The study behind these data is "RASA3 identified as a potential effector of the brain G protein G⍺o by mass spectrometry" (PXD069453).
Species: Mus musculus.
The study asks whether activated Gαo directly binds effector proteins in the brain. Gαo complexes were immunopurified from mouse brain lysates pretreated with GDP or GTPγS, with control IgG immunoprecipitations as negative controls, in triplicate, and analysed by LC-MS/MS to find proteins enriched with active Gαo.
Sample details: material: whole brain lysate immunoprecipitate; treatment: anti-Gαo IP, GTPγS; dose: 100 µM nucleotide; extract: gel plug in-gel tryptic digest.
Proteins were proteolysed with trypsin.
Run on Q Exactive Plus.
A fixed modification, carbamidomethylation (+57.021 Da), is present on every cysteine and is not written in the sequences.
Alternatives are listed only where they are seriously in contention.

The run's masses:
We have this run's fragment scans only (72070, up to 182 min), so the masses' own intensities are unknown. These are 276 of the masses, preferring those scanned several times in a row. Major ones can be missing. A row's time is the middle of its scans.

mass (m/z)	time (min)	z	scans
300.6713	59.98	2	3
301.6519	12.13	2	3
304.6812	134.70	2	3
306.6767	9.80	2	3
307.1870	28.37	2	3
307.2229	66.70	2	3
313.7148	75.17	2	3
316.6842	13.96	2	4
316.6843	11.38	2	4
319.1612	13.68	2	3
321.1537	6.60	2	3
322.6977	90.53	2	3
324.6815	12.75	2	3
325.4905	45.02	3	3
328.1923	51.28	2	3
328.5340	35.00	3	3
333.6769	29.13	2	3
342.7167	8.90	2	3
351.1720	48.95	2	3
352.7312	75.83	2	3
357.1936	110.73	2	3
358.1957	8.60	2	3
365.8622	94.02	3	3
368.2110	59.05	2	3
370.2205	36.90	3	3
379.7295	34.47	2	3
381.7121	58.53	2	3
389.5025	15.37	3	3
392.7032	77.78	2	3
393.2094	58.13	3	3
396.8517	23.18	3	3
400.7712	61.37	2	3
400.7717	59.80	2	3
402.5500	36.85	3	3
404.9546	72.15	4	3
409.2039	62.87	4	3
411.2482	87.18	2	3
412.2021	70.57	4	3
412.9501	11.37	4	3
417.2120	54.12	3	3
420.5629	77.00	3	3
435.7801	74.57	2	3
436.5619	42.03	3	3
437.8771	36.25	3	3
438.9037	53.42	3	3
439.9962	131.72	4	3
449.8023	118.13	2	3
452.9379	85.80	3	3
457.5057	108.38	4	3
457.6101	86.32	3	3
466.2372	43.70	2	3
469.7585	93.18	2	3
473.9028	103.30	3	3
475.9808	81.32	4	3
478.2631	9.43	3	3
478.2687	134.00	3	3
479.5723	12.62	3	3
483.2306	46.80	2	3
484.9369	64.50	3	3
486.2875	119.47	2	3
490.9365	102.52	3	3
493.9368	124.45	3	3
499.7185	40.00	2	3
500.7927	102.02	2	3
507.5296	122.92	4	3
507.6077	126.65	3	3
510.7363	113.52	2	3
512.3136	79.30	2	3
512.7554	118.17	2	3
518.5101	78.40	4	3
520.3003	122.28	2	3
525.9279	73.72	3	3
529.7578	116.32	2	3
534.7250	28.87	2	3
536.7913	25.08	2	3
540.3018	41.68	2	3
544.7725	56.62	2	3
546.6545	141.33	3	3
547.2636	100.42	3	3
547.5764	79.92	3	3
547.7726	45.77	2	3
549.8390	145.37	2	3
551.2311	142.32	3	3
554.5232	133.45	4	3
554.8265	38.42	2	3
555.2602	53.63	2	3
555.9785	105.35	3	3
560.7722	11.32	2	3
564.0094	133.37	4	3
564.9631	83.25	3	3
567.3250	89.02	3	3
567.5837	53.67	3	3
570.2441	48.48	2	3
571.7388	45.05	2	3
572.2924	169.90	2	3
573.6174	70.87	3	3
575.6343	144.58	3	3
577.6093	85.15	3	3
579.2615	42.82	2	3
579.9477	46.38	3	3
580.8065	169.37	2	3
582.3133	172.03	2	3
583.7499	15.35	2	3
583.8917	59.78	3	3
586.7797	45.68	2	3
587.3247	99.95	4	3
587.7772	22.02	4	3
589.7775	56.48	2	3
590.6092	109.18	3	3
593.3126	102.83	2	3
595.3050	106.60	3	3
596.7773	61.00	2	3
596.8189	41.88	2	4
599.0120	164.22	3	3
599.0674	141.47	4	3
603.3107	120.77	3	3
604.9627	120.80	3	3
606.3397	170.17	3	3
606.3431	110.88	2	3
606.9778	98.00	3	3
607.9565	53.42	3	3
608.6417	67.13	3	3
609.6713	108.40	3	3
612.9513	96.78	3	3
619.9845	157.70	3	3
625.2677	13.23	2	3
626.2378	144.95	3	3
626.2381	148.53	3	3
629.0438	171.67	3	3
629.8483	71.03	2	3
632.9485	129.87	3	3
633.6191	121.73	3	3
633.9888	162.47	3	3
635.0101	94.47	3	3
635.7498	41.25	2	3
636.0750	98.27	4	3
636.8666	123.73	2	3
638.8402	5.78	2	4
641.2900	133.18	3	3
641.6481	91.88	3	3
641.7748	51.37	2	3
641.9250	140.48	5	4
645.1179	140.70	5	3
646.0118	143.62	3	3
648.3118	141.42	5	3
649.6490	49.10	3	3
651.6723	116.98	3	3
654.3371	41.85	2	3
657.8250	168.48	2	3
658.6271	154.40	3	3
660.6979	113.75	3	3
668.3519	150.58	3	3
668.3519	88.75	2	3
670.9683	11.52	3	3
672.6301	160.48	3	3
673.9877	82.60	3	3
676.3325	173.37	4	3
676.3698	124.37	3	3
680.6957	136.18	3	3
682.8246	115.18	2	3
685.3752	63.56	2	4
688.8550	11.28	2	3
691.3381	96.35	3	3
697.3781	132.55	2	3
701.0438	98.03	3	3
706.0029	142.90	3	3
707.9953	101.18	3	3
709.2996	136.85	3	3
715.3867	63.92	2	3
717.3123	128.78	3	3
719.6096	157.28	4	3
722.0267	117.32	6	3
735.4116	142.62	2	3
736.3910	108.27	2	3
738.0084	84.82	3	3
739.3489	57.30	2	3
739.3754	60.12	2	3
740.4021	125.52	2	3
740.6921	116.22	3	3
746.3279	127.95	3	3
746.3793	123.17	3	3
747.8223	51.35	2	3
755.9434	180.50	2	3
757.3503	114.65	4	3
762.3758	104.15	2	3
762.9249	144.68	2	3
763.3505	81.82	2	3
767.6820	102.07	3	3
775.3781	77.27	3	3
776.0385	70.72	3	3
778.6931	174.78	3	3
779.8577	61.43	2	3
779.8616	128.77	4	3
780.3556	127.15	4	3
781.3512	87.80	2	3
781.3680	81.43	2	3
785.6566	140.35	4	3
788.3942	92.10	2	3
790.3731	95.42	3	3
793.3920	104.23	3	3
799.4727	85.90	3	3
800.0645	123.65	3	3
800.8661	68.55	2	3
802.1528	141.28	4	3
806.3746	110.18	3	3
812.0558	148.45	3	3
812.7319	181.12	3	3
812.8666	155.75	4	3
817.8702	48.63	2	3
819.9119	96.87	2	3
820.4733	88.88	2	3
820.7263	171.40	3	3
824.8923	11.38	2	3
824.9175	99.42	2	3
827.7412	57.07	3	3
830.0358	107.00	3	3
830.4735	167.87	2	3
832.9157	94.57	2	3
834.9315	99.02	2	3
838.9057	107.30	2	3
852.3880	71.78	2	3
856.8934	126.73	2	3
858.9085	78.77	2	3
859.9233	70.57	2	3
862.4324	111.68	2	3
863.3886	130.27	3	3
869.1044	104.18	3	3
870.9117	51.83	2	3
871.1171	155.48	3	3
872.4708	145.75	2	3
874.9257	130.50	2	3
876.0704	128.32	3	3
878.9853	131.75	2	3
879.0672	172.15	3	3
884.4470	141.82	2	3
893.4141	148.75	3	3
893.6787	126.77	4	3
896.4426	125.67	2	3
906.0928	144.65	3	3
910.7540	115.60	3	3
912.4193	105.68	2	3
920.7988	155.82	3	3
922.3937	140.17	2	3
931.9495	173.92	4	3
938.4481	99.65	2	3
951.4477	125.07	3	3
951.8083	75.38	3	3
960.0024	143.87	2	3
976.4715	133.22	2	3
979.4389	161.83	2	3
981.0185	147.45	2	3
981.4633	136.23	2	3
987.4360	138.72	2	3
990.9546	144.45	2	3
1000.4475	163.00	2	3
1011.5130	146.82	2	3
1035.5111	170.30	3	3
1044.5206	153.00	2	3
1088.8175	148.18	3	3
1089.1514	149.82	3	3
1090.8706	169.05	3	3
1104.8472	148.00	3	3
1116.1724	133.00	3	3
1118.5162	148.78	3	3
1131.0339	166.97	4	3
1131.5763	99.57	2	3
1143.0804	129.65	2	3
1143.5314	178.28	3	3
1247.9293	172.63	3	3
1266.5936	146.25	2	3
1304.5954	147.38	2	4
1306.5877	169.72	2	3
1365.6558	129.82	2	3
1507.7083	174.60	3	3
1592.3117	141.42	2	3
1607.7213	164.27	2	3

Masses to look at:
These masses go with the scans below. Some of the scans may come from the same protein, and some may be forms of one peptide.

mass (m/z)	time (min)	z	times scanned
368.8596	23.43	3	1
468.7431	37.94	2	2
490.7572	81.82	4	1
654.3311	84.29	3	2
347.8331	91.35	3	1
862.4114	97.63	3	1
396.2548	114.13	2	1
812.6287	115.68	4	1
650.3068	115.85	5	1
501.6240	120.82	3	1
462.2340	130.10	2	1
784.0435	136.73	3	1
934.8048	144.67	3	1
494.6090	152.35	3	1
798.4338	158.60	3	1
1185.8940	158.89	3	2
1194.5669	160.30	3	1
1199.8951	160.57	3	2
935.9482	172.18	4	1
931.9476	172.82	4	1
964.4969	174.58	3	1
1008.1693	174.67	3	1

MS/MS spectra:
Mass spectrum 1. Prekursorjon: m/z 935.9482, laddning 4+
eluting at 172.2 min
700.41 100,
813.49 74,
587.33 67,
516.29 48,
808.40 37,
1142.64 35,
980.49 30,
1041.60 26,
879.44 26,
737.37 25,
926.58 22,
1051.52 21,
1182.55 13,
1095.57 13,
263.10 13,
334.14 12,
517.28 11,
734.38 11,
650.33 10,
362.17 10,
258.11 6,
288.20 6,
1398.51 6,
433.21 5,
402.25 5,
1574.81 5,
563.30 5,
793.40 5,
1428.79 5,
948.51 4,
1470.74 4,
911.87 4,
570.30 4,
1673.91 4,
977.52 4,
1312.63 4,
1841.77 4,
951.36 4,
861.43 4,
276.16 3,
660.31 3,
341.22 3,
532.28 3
Explained peaks:
y2+ +LR 288.20
y3+ +N 402.25
y4+ +N 516.29
y5+ +A 587.33
y6+ +I 700.41
y7+ +I 813.49
y8+ +I 926.58
y9+ +D 1041.60
y10+ +T 1142.64
y15+ 1673.91
b7+ 951.36
b11+ 1398.51
y5-NH3+ 570.30
int(FD) 263.10
int(FDA) 334.14
int(IQV) 341.22
int(VFD) 362.17
int(VFDA) 433.21
Possible identities:
- EIYCHM(ox)TCATDTNNIQVVFDAVTDIIIANNLR: 90%
From: Guanine nucleotide-binding protein G(o) subunit alpha (Gnao1, P18872)
Apparently also in the isolation window: EKLCYVALDFEQEMATAASSSSLEK (3+, m/z 936.44): y2+ 276.16, y5+ 563.30, y6+ 650.33, y7+ 737.37, y8+ 808.40, y9+ 879.44, y10+ 980.49, y11+ 1051.52

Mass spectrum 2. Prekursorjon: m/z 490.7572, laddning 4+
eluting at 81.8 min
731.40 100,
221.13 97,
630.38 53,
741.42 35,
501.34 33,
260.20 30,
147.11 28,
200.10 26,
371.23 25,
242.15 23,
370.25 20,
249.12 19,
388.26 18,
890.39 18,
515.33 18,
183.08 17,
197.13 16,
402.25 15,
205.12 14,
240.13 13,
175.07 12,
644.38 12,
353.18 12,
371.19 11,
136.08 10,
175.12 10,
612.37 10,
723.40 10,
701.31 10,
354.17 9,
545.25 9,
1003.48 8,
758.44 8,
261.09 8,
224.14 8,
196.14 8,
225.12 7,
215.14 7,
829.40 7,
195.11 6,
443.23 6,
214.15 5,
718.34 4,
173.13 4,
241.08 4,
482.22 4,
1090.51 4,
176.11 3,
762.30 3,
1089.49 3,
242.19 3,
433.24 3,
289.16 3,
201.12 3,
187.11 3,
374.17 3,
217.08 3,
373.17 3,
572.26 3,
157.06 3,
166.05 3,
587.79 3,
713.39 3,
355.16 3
Explained peaks:
y1+ +K 147.11
y2+ +L 260.20
y3+ +Q 388.26
y4+ +I 501.34
y5+ +E 630.38
y6+ +Q 758.44
b2+ +AQ 200.10
b4+ +KD 443.23
b5+ +E 572.26
b6+ +E 701.31
b7+ +K 829.40
b9+ +ME 1089.49
b9++ 545.25
y2-H2O+ 242.19
y3-H2O+ 370.25
y3-NH3+ 371.23
y5-H2O+ 612.37
y6-NH3+ 741.42
b2-NH3+ 183.08
int(EIQ-H2O) 353.18
int(EIQ) 371.19
int(KDE) 373.17
int(MEI) 374.17
Possible identities:
- AQKDEEKMEIQEIQLK: 99%
From: Tropomyosin alpha-1 chain (Tpm1, P58771)

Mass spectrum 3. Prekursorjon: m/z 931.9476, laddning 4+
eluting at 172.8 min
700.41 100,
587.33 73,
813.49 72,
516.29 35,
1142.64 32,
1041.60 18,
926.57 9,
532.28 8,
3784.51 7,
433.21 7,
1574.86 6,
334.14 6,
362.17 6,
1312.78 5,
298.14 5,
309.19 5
Relative to scan 1, the neutral mass is about 16.00 Da lighter. Recurring here: scan 1's y4+, y5+, y6+, y7+, y8+, y9+ and y10+.
Explained peaks:
y4+ 516.29
y5+ +A 587.33
y6+ +I 700.41
y7+ +I 813.49
y8+ +I 926.57
y9+ +D 1041.60
y10+ +T 1142.64
y12+ +AV 1312.78
y14+ +FD 1574.86
int(FDA) 334.14
int(VFD) 362.17
int(VFDA) 433.21
Possible identities:
- EIYCHMTCATDTNNIQVVFDAVTDIIIANNLR: 90%
From: Guanine nucleotide-binding protein G(o) subunit alpha (Gnao1, P18872)

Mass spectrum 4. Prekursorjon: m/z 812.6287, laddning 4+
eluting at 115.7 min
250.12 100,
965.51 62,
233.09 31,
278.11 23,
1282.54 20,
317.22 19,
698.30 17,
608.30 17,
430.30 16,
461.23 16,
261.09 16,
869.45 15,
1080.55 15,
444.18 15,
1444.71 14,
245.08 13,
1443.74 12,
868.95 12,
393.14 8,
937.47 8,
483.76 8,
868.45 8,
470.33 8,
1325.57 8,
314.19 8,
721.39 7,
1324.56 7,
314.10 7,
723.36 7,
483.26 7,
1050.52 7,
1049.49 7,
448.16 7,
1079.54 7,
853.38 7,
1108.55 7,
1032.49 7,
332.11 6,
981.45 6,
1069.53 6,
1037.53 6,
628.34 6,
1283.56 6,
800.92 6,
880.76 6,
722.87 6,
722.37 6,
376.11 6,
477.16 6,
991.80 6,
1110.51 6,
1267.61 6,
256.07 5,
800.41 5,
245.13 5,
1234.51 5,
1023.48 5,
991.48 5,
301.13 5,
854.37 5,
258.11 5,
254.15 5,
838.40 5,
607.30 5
Explained peaks:
y3+ +GLK 317.22
y4+ +L 430.30
y13+ 1443.74
y13++ 722.37
y14++ +R 800.41
y15++ +H 868.95
y16++ +H 937.47
y19++ +DQV 1108.55
b2+ +NY 278.11
b3+ +D 393.14
b2-NH3+ 261.09
b3-NH3+ 376.11
a2+ 250.12
int(DES-H2O) 314.10
int(DES) 332.11
y13++ 13C 722.87
y14++ 13C 800.92
Possible identities:
- NYDESFFEDQVHHRPPASEYTMHLGLK: 90%
From: Catenin delta-2 (Ctnnd2, O35927)

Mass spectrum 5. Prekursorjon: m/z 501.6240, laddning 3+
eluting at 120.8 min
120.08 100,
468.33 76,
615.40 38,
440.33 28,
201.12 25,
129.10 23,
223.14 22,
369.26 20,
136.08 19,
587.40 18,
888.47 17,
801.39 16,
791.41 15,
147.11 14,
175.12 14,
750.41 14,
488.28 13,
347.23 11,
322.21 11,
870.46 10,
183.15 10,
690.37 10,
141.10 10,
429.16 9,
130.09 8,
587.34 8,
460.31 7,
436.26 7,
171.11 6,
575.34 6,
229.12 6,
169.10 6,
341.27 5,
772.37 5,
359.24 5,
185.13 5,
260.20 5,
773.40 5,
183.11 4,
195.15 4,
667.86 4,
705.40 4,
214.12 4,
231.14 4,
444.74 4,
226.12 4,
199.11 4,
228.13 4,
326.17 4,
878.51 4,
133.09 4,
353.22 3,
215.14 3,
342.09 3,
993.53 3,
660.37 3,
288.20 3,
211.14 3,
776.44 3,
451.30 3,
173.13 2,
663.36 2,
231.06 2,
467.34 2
Explained peaks:
y1+ +K 147.11
y2+ +L 260.20
y3+ +S 347.23
y4+ +I 460.31
y5+ +D 575.34
y6+ +D 690.37
y7+ +T 791.41
y8+ +P 888.47
y8++ 444.74
b3+ +RLV 369.26
b4+ +V 468.33
b5+ +F 615.40
y1-H2O+ 129.10
y1-NH3+ 130.09
y8-H2O+ 870.46
b4-NH3+ 451.30
a3+ 341.27
a4+ 440.33
a5+ 587.40
int(PT-CO) 171.11
int(IS-CO) 173.13
int(IS-H2O) 183.11
int(PT) 199.11
int(IS) 201.12
int(DI) 229.12
int(DD) 231.06
int(PTDD) 429.16
imm F 120.08
Possible identities:
- RLVVFPTDDISLK: 99%
From: Neural cell adhesion molecule L1 (L1cam, Q6PGJ3)

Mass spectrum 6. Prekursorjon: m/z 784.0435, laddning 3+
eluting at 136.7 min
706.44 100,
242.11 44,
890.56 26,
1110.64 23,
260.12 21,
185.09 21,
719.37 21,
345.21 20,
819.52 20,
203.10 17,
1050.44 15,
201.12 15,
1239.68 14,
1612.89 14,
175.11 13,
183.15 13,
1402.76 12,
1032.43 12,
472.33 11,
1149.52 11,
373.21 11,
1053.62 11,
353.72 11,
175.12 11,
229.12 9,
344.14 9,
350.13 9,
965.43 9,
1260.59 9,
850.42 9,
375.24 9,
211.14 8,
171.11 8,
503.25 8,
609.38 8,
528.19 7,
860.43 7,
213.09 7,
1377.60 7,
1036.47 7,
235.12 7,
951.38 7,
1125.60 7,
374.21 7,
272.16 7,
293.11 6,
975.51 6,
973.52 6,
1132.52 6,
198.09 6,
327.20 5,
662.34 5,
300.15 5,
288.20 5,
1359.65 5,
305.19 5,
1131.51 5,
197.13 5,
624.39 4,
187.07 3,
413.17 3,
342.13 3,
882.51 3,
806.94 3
Explained peaks:
y1+ +R 175.12
y2+ +L 288.20
y3+ +S 375.24
y6+ +TAD 662.34
y7+ +G 719.37
y8+ +M 850.42
y9+ +D 965.43
y10+ +A 1036.47
y13+ +PDE 1377.60
b7+ 860.43
b8+ +I 973.52
Possible identities:
- MKLDIVCIPDEADMGTADSLR: 90%
From: Translation initiation factor eIF2B subunit gamma (Eif2b3, B1AUN2)

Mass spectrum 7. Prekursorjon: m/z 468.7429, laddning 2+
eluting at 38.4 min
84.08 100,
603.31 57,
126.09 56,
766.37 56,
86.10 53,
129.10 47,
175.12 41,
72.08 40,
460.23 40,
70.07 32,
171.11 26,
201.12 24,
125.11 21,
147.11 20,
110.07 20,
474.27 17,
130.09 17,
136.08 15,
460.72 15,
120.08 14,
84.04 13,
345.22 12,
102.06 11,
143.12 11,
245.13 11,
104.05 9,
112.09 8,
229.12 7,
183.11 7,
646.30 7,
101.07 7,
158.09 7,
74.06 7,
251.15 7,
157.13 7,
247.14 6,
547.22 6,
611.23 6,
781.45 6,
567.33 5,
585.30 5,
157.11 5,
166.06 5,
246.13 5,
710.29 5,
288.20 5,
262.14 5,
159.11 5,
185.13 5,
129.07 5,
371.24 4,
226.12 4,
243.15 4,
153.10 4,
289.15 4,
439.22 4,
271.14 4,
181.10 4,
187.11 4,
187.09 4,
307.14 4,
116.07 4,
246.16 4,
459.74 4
Explained peaks:
y1+ +R 175.12
y2+ +A 246.16
y3+ +V 345.22
y4+ +E 474.27
y5+ +E 603.31
y6+ +Y 766.37
b1+ +(ac)-K 171.11
y1-H2O+ 157.11
y1-NH3+ 158.09
y5-H2O+ 585.30
a1+ 143.12
p-H2O++ 459.74
p-NH3++ 460.23
imm V 72.08
imm E-H2O 84.04
imm K-NH3 84.08
imm E 102.06
imm R-NH3 112.09
imm Y 136.08
Possible identities:
- (ac)-KYEEVAR: 90%
From: Tropomyosin alpha-1 chain (Tpm1, P58771) (or a close relative)

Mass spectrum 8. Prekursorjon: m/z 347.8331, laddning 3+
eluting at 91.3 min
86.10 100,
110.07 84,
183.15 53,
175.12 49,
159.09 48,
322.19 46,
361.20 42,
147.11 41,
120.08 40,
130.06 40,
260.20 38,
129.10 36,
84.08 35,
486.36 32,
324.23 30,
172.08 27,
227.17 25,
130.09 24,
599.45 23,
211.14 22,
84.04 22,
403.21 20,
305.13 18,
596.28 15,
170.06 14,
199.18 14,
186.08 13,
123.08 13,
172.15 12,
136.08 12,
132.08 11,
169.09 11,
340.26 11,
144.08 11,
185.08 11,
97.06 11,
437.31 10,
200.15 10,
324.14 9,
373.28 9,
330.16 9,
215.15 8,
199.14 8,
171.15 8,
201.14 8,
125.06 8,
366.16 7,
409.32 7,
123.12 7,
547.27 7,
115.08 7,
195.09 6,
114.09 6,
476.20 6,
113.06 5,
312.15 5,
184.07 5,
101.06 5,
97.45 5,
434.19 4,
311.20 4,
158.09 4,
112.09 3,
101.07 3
Explained peaks: no ion series assigned
Possible identities: no peptide assigned

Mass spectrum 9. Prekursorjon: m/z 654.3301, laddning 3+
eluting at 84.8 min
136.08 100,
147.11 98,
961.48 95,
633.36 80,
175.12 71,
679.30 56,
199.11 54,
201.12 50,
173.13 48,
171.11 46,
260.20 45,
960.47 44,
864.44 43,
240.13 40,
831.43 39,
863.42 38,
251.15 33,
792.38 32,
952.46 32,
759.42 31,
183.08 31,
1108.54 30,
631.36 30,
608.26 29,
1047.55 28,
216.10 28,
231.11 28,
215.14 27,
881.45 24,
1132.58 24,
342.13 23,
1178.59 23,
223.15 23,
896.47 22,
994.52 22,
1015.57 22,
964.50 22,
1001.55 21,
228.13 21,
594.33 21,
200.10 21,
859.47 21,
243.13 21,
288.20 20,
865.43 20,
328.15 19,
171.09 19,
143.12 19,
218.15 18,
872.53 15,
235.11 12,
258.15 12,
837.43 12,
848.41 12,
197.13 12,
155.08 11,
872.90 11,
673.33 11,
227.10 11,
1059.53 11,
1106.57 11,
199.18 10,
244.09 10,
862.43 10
Compared with scan 2, the neutral mass is about 0.97 Da heavier. The peaks in common include that scan's b2+, y1+ and y2+. Moved by the same mass: scan 2's y5+ to 631.36, y6+ to 759.42.
Explained peaks:
y1+ +K 147.11
y2+ +L 260.20
y5+ +EIQ(deam) 631.36
y6+ +Q 759.42
y8+ +EI 1001.55
y9+ +M 1132.58
y14++ 881.45
b2+ +AQ 200.10
b2-NH3+ 183.08
Possible identities:
- AQKDEEKMEIQEIQ(deam)LK: 80%
From: Tropomyosin alpha-1 chain (Tpm1, P58771), if the peptide is right

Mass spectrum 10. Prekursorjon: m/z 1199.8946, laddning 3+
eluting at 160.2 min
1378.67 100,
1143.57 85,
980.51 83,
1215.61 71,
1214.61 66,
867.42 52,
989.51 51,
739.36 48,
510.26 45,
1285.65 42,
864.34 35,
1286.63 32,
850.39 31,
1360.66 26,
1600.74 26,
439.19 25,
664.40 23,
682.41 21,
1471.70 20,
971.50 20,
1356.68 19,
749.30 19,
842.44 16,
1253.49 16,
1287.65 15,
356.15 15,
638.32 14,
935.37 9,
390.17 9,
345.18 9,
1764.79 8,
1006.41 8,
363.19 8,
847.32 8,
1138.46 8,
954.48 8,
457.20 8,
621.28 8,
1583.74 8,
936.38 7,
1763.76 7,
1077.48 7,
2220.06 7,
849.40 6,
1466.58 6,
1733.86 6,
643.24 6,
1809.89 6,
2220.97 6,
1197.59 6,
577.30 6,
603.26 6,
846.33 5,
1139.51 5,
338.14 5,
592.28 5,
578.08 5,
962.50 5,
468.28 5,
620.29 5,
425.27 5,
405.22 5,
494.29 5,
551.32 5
Explained peaks:
y3+ +ESK 363.19
y4+ +F 510.26
y5+ +Q 638.32
y6+ +T 739.36
y7+ +Q 867.42
y8+ +I 980.51
y9+ +Y 1143.57
y10+ +A 1214.61
y11+ +A 1285.65
y12+ +A 1356.68
y13+ +D 1471.70
y14+ +E 1600.74
b4+ 468.28
b6+ +TI 682.41
b7+ +C 842.44
b8+ +F 989.51
b10+ +PE 1215.61
b11+ +Y 1378.67
y3-H2O+ 345.18
y5-NH3+ 621.28
y7-H2O+ 849.40
y7-NH3+ 850.39
y8-H2O+ 962.50
y14-NH3+ 1583.74
b5-H2O+ 551.32
b6-H2O+ 664.40
b8-H2O+ 971.50
b10-H2O+ 1197.59
b11-H2O+ 1360.66
int(PGSN) 356.15
int(PEY) 390.17
int(PLTI) 425.27
int(PGSNT) 457.20
Possible identities:
- (ac)-KSPLTICFPEYPGSNTYEDAAAYIQTQFESK: 80%
From: Guanine nucleotide-binding protein G(o) subunit alpha (Gnao1, P18872), if the peptide is right

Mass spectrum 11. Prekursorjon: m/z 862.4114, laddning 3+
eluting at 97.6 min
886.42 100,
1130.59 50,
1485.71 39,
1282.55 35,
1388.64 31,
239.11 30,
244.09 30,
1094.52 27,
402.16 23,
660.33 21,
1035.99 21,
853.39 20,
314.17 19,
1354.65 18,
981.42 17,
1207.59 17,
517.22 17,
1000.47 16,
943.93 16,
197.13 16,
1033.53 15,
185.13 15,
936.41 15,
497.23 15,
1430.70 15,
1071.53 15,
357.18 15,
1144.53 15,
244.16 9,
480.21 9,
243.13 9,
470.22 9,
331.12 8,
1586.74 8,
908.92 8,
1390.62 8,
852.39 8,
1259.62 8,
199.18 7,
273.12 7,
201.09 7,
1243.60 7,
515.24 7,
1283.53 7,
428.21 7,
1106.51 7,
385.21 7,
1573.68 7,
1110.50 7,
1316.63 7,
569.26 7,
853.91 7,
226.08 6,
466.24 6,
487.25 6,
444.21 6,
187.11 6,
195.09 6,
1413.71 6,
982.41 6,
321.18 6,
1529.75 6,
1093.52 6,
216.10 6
Explained peaks:
y3+ +SSK 321.18
y7+ 660.33
y9+ +PE 886.42
y11+ +GK 1071.53
y15+ 1573.68
y18++ +AEL 943.93
y19++ +L 1000.47
y20++ +A 1035.99
b3+ +ASN 273.12
b4+ +E 402.16
b5+ +L 515.24
b5-H2O+ 497.23
b6-NH3+ 569.26
int(ELA) 314.17
int(SNE) 331.12
int(NEL) 357.18
int(ALAE) 385.21
int(NELA) 428.21
int(SNEL) 444.21
Possible identities:
- ASNELALAELEEDEGKPEGPANSSK: 90%
From: Ras-related protein Rab-15 (Rab15, Q8K386)

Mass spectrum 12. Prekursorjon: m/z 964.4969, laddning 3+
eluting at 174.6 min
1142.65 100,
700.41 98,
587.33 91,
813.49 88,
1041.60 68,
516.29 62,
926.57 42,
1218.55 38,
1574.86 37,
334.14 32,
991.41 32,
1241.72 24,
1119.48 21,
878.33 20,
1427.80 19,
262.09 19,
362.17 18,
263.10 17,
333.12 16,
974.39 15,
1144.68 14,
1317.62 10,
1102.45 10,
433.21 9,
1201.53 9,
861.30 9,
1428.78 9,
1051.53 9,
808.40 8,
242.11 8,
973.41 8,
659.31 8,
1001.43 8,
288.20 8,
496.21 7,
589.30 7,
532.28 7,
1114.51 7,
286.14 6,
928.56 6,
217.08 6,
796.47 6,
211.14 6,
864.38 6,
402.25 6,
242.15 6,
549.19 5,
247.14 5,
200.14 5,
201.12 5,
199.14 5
Relative to scan 3, this peptide measures about 833.29 Da lighter. Recurring here: that scan's y4+, y5+, y6+, y7+, y8+, y9+, y10+ and y14+.
Explained peaks:
y2+ +LR 288.20
y3+ +N 402.25
y4+ +N 516.29
y5+ +A 587.33
y6+ +I 700.41
y7+ +I 813.49
y8+ +I 926.57
y9+ +D 1041.60
y10+ +T 1142.65
y11+ +V 1241.72
y13+ +DA 1427.80
y14+ +F 1574.86
b2+ +TC 262.09
b3+ +A 333.12
b8+ 878.33
b9+ +I 991.41
b10+ +Q 1119.48
b11+ +V 1218.55
b12+ +V 1317.62
y7-NH3+ 796.47
b8-NH3+ 861.30
b9-H2O+ 973.41
b9-NH3+ 974.39
b10-NH3+ 1102.45
int(VV) 199.14
int(VT) 201.12
int(TD) 217.08
int(IQ) 242.15
int(VF) 247.14
int(FD) 263.10
int(DAV) 286.14
int(FDA) 334.14
int(VFD) 362.17
int(VFDA) 433.21
Possible identities:
- TCATDTNNIQVVFDAVTDIIIANNLR: 90%
From: Guanine nucleotide-binding protein G(o) subunit alpha (Gnao1, P18872)

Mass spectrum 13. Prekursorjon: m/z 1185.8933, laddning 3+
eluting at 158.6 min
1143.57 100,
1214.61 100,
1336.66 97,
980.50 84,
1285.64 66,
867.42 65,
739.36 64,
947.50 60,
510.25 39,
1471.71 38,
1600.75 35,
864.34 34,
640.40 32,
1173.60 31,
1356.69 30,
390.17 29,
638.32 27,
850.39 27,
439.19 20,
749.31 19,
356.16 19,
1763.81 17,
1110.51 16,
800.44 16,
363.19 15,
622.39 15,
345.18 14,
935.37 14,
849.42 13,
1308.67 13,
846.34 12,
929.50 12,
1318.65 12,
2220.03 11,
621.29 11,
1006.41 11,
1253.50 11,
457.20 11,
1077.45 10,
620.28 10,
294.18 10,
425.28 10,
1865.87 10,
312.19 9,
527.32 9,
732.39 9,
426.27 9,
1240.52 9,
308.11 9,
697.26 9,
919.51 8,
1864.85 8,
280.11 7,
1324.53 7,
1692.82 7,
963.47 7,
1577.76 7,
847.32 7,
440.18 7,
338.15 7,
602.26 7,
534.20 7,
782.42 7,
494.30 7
Explained peaks:
y3+ +ESK 363.19
y4+ +F 510.25
y5+ +Q 638.32
y6+ +T 739.36
y7+ +Q 867.42
y8+ +I 980.50
y9+ +Y 1143.57
y10+ +A 1214.61
y11+ +A 1285.64
y12+ +A 1356.69
y13+ +D 1471.71
y14+ +E 1600.75
y15+ +Y 1763.81
y16+ +T 1864.85
y20+ 2220.03
y20++ 1110.51
b4+ 426.27
b5+ +T 527.32
b6+ +I 640.40
b7+ +C 800.44
b8+ +F 947.50
b10+ +PE 1173.60
b11+ +Y 1336.66
b14+ +PGS 1577.76
y3-H2O+ 345.18
y5-NH3+ 621.29
y7-H2O+ 849.42
y7-NH3+ 850.39
y8-NH3+ 963.47
b6-H2O+ 622.39
b6-NH3++ 312.19
b7-H2O+ 782.42
b8-H2O+ 929.50
b11-H2O+ 1318.65
a8+ 919.51
a11+ 1308.67
int(CF-CO) 280.11
int(CF) 308.11
int(PGSN) 356.16
int(PEY) 390.17
int(PLTI) 425.28
int(PGSNT) 457.20
int(CFPE) 534.20
Possible identities:
- KSPLTICFPEYPGSNTYEDAAAYIQTQFESK: 99%
From: Guanine nucleotide-binding protein G(o) subunit alpha (Gnao1, P18872)

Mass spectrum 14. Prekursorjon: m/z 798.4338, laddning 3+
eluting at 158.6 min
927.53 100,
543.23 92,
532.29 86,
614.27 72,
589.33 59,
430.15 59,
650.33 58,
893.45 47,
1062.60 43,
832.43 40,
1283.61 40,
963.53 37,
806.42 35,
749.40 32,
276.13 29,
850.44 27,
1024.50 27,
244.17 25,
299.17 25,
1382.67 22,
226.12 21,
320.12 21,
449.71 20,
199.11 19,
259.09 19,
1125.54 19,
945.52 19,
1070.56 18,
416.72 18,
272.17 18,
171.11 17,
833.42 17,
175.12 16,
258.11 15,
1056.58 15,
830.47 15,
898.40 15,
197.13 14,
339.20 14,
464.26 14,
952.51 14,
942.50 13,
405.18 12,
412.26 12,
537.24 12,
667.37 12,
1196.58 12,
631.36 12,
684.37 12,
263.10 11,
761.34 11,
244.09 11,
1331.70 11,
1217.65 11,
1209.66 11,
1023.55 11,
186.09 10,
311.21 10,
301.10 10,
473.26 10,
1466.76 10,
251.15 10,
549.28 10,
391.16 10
Explained peaks:
y2+ +PK 244.17
y5+ +PFT 589.33
y8+ +GAL 830.47
y9+ +P 927.53
y10+ +E 1056.58
y12+ +FQ 1331.70
b2+ +HI 251.15
b5+ +GND 537.24
b6+ +I 650.33
b7+ +V 749.40
b8+ +T 850.44
b9+ +I 963.53
b10+ +V 1062.60
b11+ +F 1209.66
b13+ +QE 1466.76
b8-H2O+ 832.43
b8-NH3+ 833.42
b8-H2O++ 416.72
b9-H2O+ 945.52
b9-H2O++ 473.26
b18-H2O++ 942.50
int(PGA) 226.12
int(PGAL) 339.20
int(FQE) 405.18
Possible identities:
- HIGNDIVTIVFQEPGALPFTPK: 99%
From: Signal-induced proliferation-associated 1-like protein 2 (Sipa1l2, Q80TE4)

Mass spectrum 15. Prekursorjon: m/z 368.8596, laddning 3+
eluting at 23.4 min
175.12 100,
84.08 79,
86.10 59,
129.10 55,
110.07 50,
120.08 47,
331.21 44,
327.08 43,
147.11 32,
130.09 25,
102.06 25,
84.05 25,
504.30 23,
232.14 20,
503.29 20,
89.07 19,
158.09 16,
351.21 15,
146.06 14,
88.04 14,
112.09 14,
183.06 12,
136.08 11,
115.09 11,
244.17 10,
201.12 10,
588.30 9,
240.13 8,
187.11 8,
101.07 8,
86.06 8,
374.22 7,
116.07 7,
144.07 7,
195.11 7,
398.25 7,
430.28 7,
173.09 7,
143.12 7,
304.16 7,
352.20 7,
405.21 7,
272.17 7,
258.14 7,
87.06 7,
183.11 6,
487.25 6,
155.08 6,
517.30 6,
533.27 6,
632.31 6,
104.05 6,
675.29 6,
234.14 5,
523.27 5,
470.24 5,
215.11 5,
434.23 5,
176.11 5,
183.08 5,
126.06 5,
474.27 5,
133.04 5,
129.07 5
Explained peaks:
y1+ +R 175.12
y2+ +G 232.14
y3+ +V 331.21
y4+ +V 430.28
b6+ 675.29
y1-NH3+ 158.09
y2-NH3+ 215.11
imm E-H2O 84.05
imm K-NH3 84.08
imm N 87.06
imm D 88.04
imm E 102.06
imm R-NH3 112.09
Possible identities:
- SNDKETVVGR: 90%
From: Cation-dependent mannose-6-phosphate receptor (M6pr, P24668)

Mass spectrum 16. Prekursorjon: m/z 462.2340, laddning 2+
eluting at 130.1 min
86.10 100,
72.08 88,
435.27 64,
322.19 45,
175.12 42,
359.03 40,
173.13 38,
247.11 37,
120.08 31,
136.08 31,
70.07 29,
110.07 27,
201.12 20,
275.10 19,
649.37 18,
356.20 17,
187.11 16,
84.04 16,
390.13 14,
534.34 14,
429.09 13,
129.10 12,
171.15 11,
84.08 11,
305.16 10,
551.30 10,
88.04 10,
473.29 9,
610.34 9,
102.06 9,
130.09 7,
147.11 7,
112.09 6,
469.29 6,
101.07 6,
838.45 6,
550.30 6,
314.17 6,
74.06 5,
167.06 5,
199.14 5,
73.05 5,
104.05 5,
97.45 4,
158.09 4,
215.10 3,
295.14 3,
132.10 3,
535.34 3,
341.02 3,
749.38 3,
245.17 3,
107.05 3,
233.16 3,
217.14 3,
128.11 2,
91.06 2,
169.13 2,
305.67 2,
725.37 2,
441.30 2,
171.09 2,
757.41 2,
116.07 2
Explained peaks:
y1+ +R 175.12
y2+ +F 322.19
y3+ +L 435.27
y4+ +V 534.34
y5+ +D 649.37
b2+ +(pyro)-QY 275.10
b3+ +D 390.13
y1-NH3+ 158.09
y2-NH3+ 305.16
a1+ 84.04
a2+ 247.11
int(DV-CO) 187.11
int(DV) 215.10
imm V 72.08
imm L/I 86.10
imm D 88.04
imm Q 101.07
imm R-NH3 112.09
imm F 120.08
imm Y 136.08
Possible identities:
- (pyro)-QYDVLFR: 99%
From: Ras-related protein Rab-15 (Rab15, Q8K386)

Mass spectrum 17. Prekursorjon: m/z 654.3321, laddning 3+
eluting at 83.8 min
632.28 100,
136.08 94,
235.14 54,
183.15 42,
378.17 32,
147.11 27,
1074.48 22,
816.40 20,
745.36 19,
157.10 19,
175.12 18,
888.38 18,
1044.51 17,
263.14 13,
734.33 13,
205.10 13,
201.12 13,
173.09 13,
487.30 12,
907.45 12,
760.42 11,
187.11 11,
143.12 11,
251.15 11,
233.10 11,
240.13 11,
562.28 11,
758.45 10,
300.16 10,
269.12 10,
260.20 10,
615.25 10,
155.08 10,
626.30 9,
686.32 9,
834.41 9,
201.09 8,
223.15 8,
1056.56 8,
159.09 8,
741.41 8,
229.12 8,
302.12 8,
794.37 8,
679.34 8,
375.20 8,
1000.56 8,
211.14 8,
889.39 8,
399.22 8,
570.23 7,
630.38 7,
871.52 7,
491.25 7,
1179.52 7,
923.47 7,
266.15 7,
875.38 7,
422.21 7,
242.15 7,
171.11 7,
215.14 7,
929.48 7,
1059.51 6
Relative to scan 2, this peptide measures about 0.97 Da heavier. The peaks in common include that scan's y1+, y2+, y5+ and y6+.
Explained peaks:
y1+ +K 147.11
y2+ +L 260.20
y5+ +EIQ 630.38
y6+ +Q 758.45
y7+ +I 871.52
y8+ +E 1000.56
b2+ +AQ(deam) 201.09
y6-NH3+ 741.41
a2+ 173.09
Possible identities:
- AQ(deam)KDEEKMEIQEIQLK: 85%
From: Tropomyosin alpha-1 chain (Tpm1, P58771)

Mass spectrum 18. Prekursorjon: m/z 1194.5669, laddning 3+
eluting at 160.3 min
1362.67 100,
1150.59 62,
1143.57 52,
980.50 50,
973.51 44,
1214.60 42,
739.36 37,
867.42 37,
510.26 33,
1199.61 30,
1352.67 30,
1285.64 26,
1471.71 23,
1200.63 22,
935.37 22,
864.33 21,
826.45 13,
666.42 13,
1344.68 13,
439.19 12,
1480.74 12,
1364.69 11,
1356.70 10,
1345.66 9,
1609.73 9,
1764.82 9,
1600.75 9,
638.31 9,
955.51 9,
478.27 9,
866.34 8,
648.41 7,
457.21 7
Against scan 13, this peptide measures about 26.02 Da heavier. Recurring here: scan 13's y6+, y7+, y8+, y9+, y10+, y11+, y13+ and y14+. Shifted by that mass: scan 13's b6+ to 666.42, b7+ to 826.45, b8+ to 973.51, b10+ to 1199.61, b11+ to 1362.67.
Explained peaks:
y4+ 510.26
y5+ +Q 638.31
y6+ +T 739.36
y7+ +Q 867.42
y8+ +I 980.50
y9+ +Y 1143.57
y10+ +A 1214.60
y11+ +A 1285.64
y13+ +DA 1471.71
y14+ +E 1600.75
b6+ 666.42
b7+ +C 826.45
b8+ +F 973.51
b10+ +PE 1199.61
b11+ +Y 1362.67
b6-H2O+ 648.41
b8-H2O+ 955.51
b11-H2O+ 1344.68
b11-NH3+ 1345.66
Possible identities:
- (+26)-KSPLTICFPEYPGSNTYEDAAAYIQTQFESK: 80%
From: Guanine nucleotide-binding protein G(o) subunit alpha (Gnao1, P18872), if the peptide is right

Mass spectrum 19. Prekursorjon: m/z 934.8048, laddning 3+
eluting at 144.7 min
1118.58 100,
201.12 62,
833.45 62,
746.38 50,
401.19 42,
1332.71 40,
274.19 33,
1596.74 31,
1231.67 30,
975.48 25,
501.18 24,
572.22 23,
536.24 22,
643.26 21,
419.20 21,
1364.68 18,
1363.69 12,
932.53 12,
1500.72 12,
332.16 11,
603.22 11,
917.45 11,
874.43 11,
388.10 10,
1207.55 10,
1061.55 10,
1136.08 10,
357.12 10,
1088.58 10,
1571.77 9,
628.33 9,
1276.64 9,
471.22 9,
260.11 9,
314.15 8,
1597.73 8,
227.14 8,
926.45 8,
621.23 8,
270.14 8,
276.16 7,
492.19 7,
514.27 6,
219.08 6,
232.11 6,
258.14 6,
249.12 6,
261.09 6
Explained peaks:
y2+ +EK 276.16
y4+ +ME 536.24
y6+ +PI 746.38
y8+ +GA 874.43
y9+ +T 975.48
y10+ +L 1088.58
y12+ +ST 1276.64
y13+ +S 1363.69
y14+ +H 1500.72
y15+ +A 1571.77
y23++ 1136.08
b2+ +SL 201.12
b3+ +M 332.16
b4+ +S 419.20
y2-H2O+ 258.14
y4-NH3++ 260.11
b3-H2O+ 314.15
b4-H2O+ 401.19
b5-H2O+ 514.27
b17-NH3+ 1596.74
int(MS) 219.08
int(ME) 261.09
Possible identities:
- SLMSISNAGSGLLAHSSTLTGAPIMEEK: 99%
From: Angiomotin (Amot, Q8VHG2)

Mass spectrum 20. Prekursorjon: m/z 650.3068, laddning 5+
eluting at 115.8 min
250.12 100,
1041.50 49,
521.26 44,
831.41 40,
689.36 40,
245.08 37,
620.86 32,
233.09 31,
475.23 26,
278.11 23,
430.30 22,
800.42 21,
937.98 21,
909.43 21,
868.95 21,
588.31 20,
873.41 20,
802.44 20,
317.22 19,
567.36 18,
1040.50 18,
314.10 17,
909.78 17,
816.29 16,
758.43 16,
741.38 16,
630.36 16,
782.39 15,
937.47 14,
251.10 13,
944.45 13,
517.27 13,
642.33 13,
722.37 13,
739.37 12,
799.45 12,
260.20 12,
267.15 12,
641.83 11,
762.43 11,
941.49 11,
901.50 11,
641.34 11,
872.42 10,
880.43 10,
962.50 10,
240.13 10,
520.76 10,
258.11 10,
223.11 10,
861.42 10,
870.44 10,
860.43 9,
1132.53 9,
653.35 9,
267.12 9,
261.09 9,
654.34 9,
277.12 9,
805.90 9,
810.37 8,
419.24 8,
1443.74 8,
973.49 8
Same neutral mass as scan 4, in a different charge state and at about the same time. Recurring here: scan 4's b2+, y3+, y4+, y13+, y13++, y14++, y15++ and y16++.
Explained peaks:
y2+ +LK 260.20
y3+ +G 317.22
y4+ +L 430.30
y5+ +H 567.36
y7+ +TM 799.45
y13+ 1443.74
y13++ 722.37
y14++ +R 800.42
y15++ +H 868.95
y16++ +H 937.47
y19+++ +DQV 739.37
y20+++ +E 782.39
y21+++ +F 831.41
y22+++ +F 880.43
y23+++ +S 909.43
b2+ +NY 278.11
y15-NH3++ 860.43
b2-NH3+ 261.09
a2+ 250.12
y16++ 13C 937.98
Possible identities:
- NYDESFFEDQVHHRPPASEYTMHLGLK: 99%
From: Catenin delta-2 (Ctnnd2, O35927)

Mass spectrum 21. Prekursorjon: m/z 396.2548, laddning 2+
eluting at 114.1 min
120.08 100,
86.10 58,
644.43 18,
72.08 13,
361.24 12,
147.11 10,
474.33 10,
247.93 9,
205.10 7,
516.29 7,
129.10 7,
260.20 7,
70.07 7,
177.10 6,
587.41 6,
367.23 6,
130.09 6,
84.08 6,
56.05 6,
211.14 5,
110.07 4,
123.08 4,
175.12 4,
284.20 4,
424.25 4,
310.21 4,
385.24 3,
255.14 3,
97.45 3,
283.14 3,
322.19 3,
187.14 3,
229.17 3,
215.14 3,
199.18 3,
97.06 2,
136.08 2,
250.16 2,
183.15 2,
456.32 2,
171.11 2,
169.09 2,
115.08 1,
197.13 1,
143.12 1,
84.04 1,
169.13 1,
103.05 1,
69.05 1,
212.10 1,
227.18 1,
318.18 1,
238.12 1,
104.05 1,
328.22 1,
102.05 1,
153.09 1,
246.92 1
Explained peaks:
y1+ +K 147.11
y2+ +L 260.20
y3+ +T 361.24
y4+ +L 474.33
y5+ +I 587.41
y6+ +G 644.43
b2+ +FG 205.10
b3+ +I 318.18
y1-H2O+ 129.10
y1-NH3+ 130.09
y4-H2O+ 456.32
a2+ 177.10
int(GI-CO) 143.12
int(GI) 171.11
int(LT-CO) 187.14
int(LT-H2O) 197.13
int(IL-CO) 199.18
int(LT) 215.14
int(IL) 227.18
int(GIL) 284.20
int(ILT-H2O) 310.21
int(ILT) 328.22
int(GILT) 385.24
imm K-NH3 84.08
imm L/I 86.10
imm F 120.08
Possible identities:
- FGILTLK: 99%
From: Leukocyte surface antigen CD47 (Cd47, Q61735)

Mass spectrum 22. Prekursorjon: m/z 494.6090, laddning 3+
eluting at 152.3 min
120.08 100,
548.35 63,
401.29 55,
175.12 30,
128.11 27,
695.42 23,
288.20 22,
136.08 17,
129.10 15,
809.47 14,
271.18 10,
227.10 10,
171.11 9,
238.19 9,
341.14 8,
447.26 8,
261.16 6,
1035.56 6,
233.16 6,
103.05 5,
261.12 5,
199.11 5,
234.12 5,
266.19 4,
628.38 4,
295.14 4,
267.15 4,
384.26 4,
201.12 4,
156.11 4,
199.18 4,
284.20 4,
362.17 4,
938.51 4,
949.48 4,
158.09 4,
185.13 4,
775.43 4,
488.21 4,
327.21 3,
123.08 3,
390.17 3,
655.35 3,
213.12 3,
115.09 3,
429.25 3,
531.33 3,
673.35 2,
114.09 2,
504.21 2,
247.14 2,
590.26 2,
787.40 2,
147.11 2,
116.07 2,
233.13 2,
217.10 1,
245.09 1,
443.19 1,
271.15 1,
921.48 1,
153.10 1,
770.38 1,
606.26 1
Explained peaks:
y1+ +R 175.12
y2+ +L 288.20
y3+ +L 401.29
y4+ +F 548.35
y5+ +F 695.42
y6+ +N 809.47
y7+ +E 938.51
y8+ +P 1035.56
b2+ +(ac)-IK 284.20
b3+ +Y 447.26
b5+ +PE 673.35
b6+ +N 787.40
y1-NH3+ 158.09
y2-NH3+ 271.18
y3-NH3+ 384.26
y4-NH3+ 531.33
y7-NH3+ 921.48
b2-H2O+ 266.19
b3-H2O+ 429.25
b5-H2O+ 655.35
b6-NH3+ 770.38
a1+ 128.11
int(PE-CO) 199.11
int(PE) 227.10
int(YP-CO) 233.13
int(FL-CO) 233.16
int(YP) 261.12
int(FL) 261.16
int(FF-CO) 267.15
int(FF) 295.14
int(PEN) 341.14
int(YPE) 390.17
int(PENF) 488.21
int(YPEN) 504.21
imm F 120.08
imm Y 136.08
Possible identities:
- (ac)-IKYPENFFLLR: 90%
From: Serine/threonine-protein phosphatase PP1-beta catalytic subunit (Ppp1cb, P62141) (or a close relative)

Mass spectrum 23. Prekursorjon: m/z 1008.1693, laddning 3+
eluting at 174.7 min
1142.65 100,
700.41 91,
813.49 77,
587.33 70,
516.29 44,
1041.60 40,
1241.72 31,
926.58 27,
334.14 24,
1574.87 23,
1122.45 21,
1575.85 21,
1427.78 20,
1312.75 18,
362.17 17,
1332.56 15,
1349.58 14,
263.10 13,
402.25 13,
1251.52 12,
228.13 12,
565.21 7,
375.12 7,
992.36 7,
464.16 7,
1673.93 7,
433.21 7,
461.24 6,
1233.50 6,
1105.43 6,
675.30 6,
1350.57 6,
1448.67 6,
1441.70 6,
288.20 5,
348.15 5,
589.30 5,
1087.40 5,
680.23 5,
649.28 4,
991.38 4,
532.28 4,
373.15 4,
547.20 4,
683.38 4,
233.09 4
Against scan 12, this peptide measures about 131.02 Da heavier. Shared peaks include that scan's y6+, y7+, y8+, y9+, y10+, y11+, y13+ and y14+. Shifted by that mass: that scan's b9+ to 1122.45 (b10+ here), b11+ to 1349.58 (b12+ here).
Explained peaks:
y2+ +LR 288.20
y3+ +N 402.25
y4+ +N 516.29
y5+ +A 587.33
y6+ +I 700.41
y7+ +I 813.49
y8+ +I 926.58
y9+ +D 1041.60
y10+ +T 1142.65
y11+ +V 1241.72
y12+ +A 1312.75
y13+ +D 1427.78
y14+ +F 1574.87
y15+ +V 1673.93
b2+ +MT 233.09
b4+ +CA 464.16
b5+ +T 565.21
b6+ +D 680.23
b10+ 1122.45
b12+ +QV 1349.58
y6-NH3+ 683.38
b3-H2O+ 375.12
b5-H2O+ 547.20
b10-NH3+ 1105.43
b11-NH3+ 1233.50
b12-NH3+ 1332.56
int(NI) 228.13
int(FD) 263.10
int(FDA) 334.14
int(VFD) 362.17
int(VFDA) 433.21
int(VVFD) 461.24
Possible identities:
- MTCATDTNNIQVVFDAVTDIIIANNLR: 99%
From: Guanine nucleotide-binding protein G(o) subunit alpha (Gnao1, P18872)

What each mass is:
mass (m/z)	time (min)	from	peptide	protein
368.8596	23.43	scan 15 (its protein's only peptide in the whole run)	SNDKETVVGR	M6pr (rests on one peptide)
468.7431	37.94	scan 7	(ac)-KYEEVAR	Tpm1 (or a close relative)
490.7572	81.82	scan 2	AQKDEEKMEIQEIQLK	Tpm1
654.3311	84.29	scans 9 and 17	AQ(deam)KDEEKMEIQEIQLK	Tpm1
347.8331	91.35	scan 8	no label	-
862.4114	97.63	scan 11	ASNELALAELEEDEGKPEGPANSSK	Rab15
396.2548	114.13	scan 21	FGILTLK	Cd47
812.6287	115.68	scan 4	NYDESFFEDQVHHRPPASEYTMHLGLK	Ctnnd2
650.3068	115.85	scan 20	NYDESFFEDQVHHRPPASEYTMHLGLK	Ctnnd2
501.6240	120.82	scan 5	RLVVFPTDDISLK	L1cam
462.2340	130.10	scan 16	(pyro)-QYDVLFR	Rab15
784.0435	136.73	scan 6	MKLDIVCIPDEADMGTADSLR	Eif2b3
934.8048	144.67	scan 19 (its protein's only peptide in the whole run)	SLMSISNAGSGLLAHSSTLTGAPIMEEK	Amot (rests on one peptide)
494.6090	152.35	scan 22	(ac)-IKYPENFFLLR	Ppp1cb (or a close relative)
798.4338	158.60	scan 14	HIGNDIVTIVFQEPGALPFTPK	Sipa1l2
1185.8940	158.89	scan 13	KSPLTICFPEYPGSNTYEDAAAYIQTQFESK	Gnao1
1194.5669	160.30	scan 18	(+26)-KSPLTICFPEYPGSNTYEDAAAYIQTQFESK (uncertain)	Gnao1, if the peptide is right
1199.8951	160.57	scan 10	(ac)-KSPLTICFPEYPGSNTYEDAAAYIQTQFESK (uncertain)	Gnao1, if the peptide is right
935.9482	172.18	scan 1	EIYCHM(ox)TCATDTNNIQVVFDAVTDIIIANNLR	Gnao1
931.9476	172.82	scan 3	EIYCHMTCATDTNNIQVVFDAVTDIIIANNLR	Gnao1
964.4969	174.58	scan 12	TCATDTNNIQVVFDAVTDIIIANNLR	Gnao1
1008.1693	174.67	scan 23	MTCATDTNNIQVVFDAVTDIIIANNLR	Gnao1

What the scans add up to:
- Scans 1, 3, 12, 13 and 23: 4 peptides of Guanine nucleotide-binding protein G(o) subunit alpha (Gnao1, P18872). These scans cover residues 281-311 and 318-349 of its 354 residues. Scans 10 and 18 may belong here too.
- Scans 2, 7 and 17: 2 peptides of Tropomyosin alpha-1 chain (Tpm1, P58771). These scans cover residues 134-149 and 161-167 of its 284 residues. 1 of the peptides could also come from a close relative. Scan 9 may belong here too.
- Scans 11 and 16: 2 peptides of Ras-related protein Rab-15 (Rab15, Q8K386). These scans cover residues 4-10 and 184-208 of its 212 residues.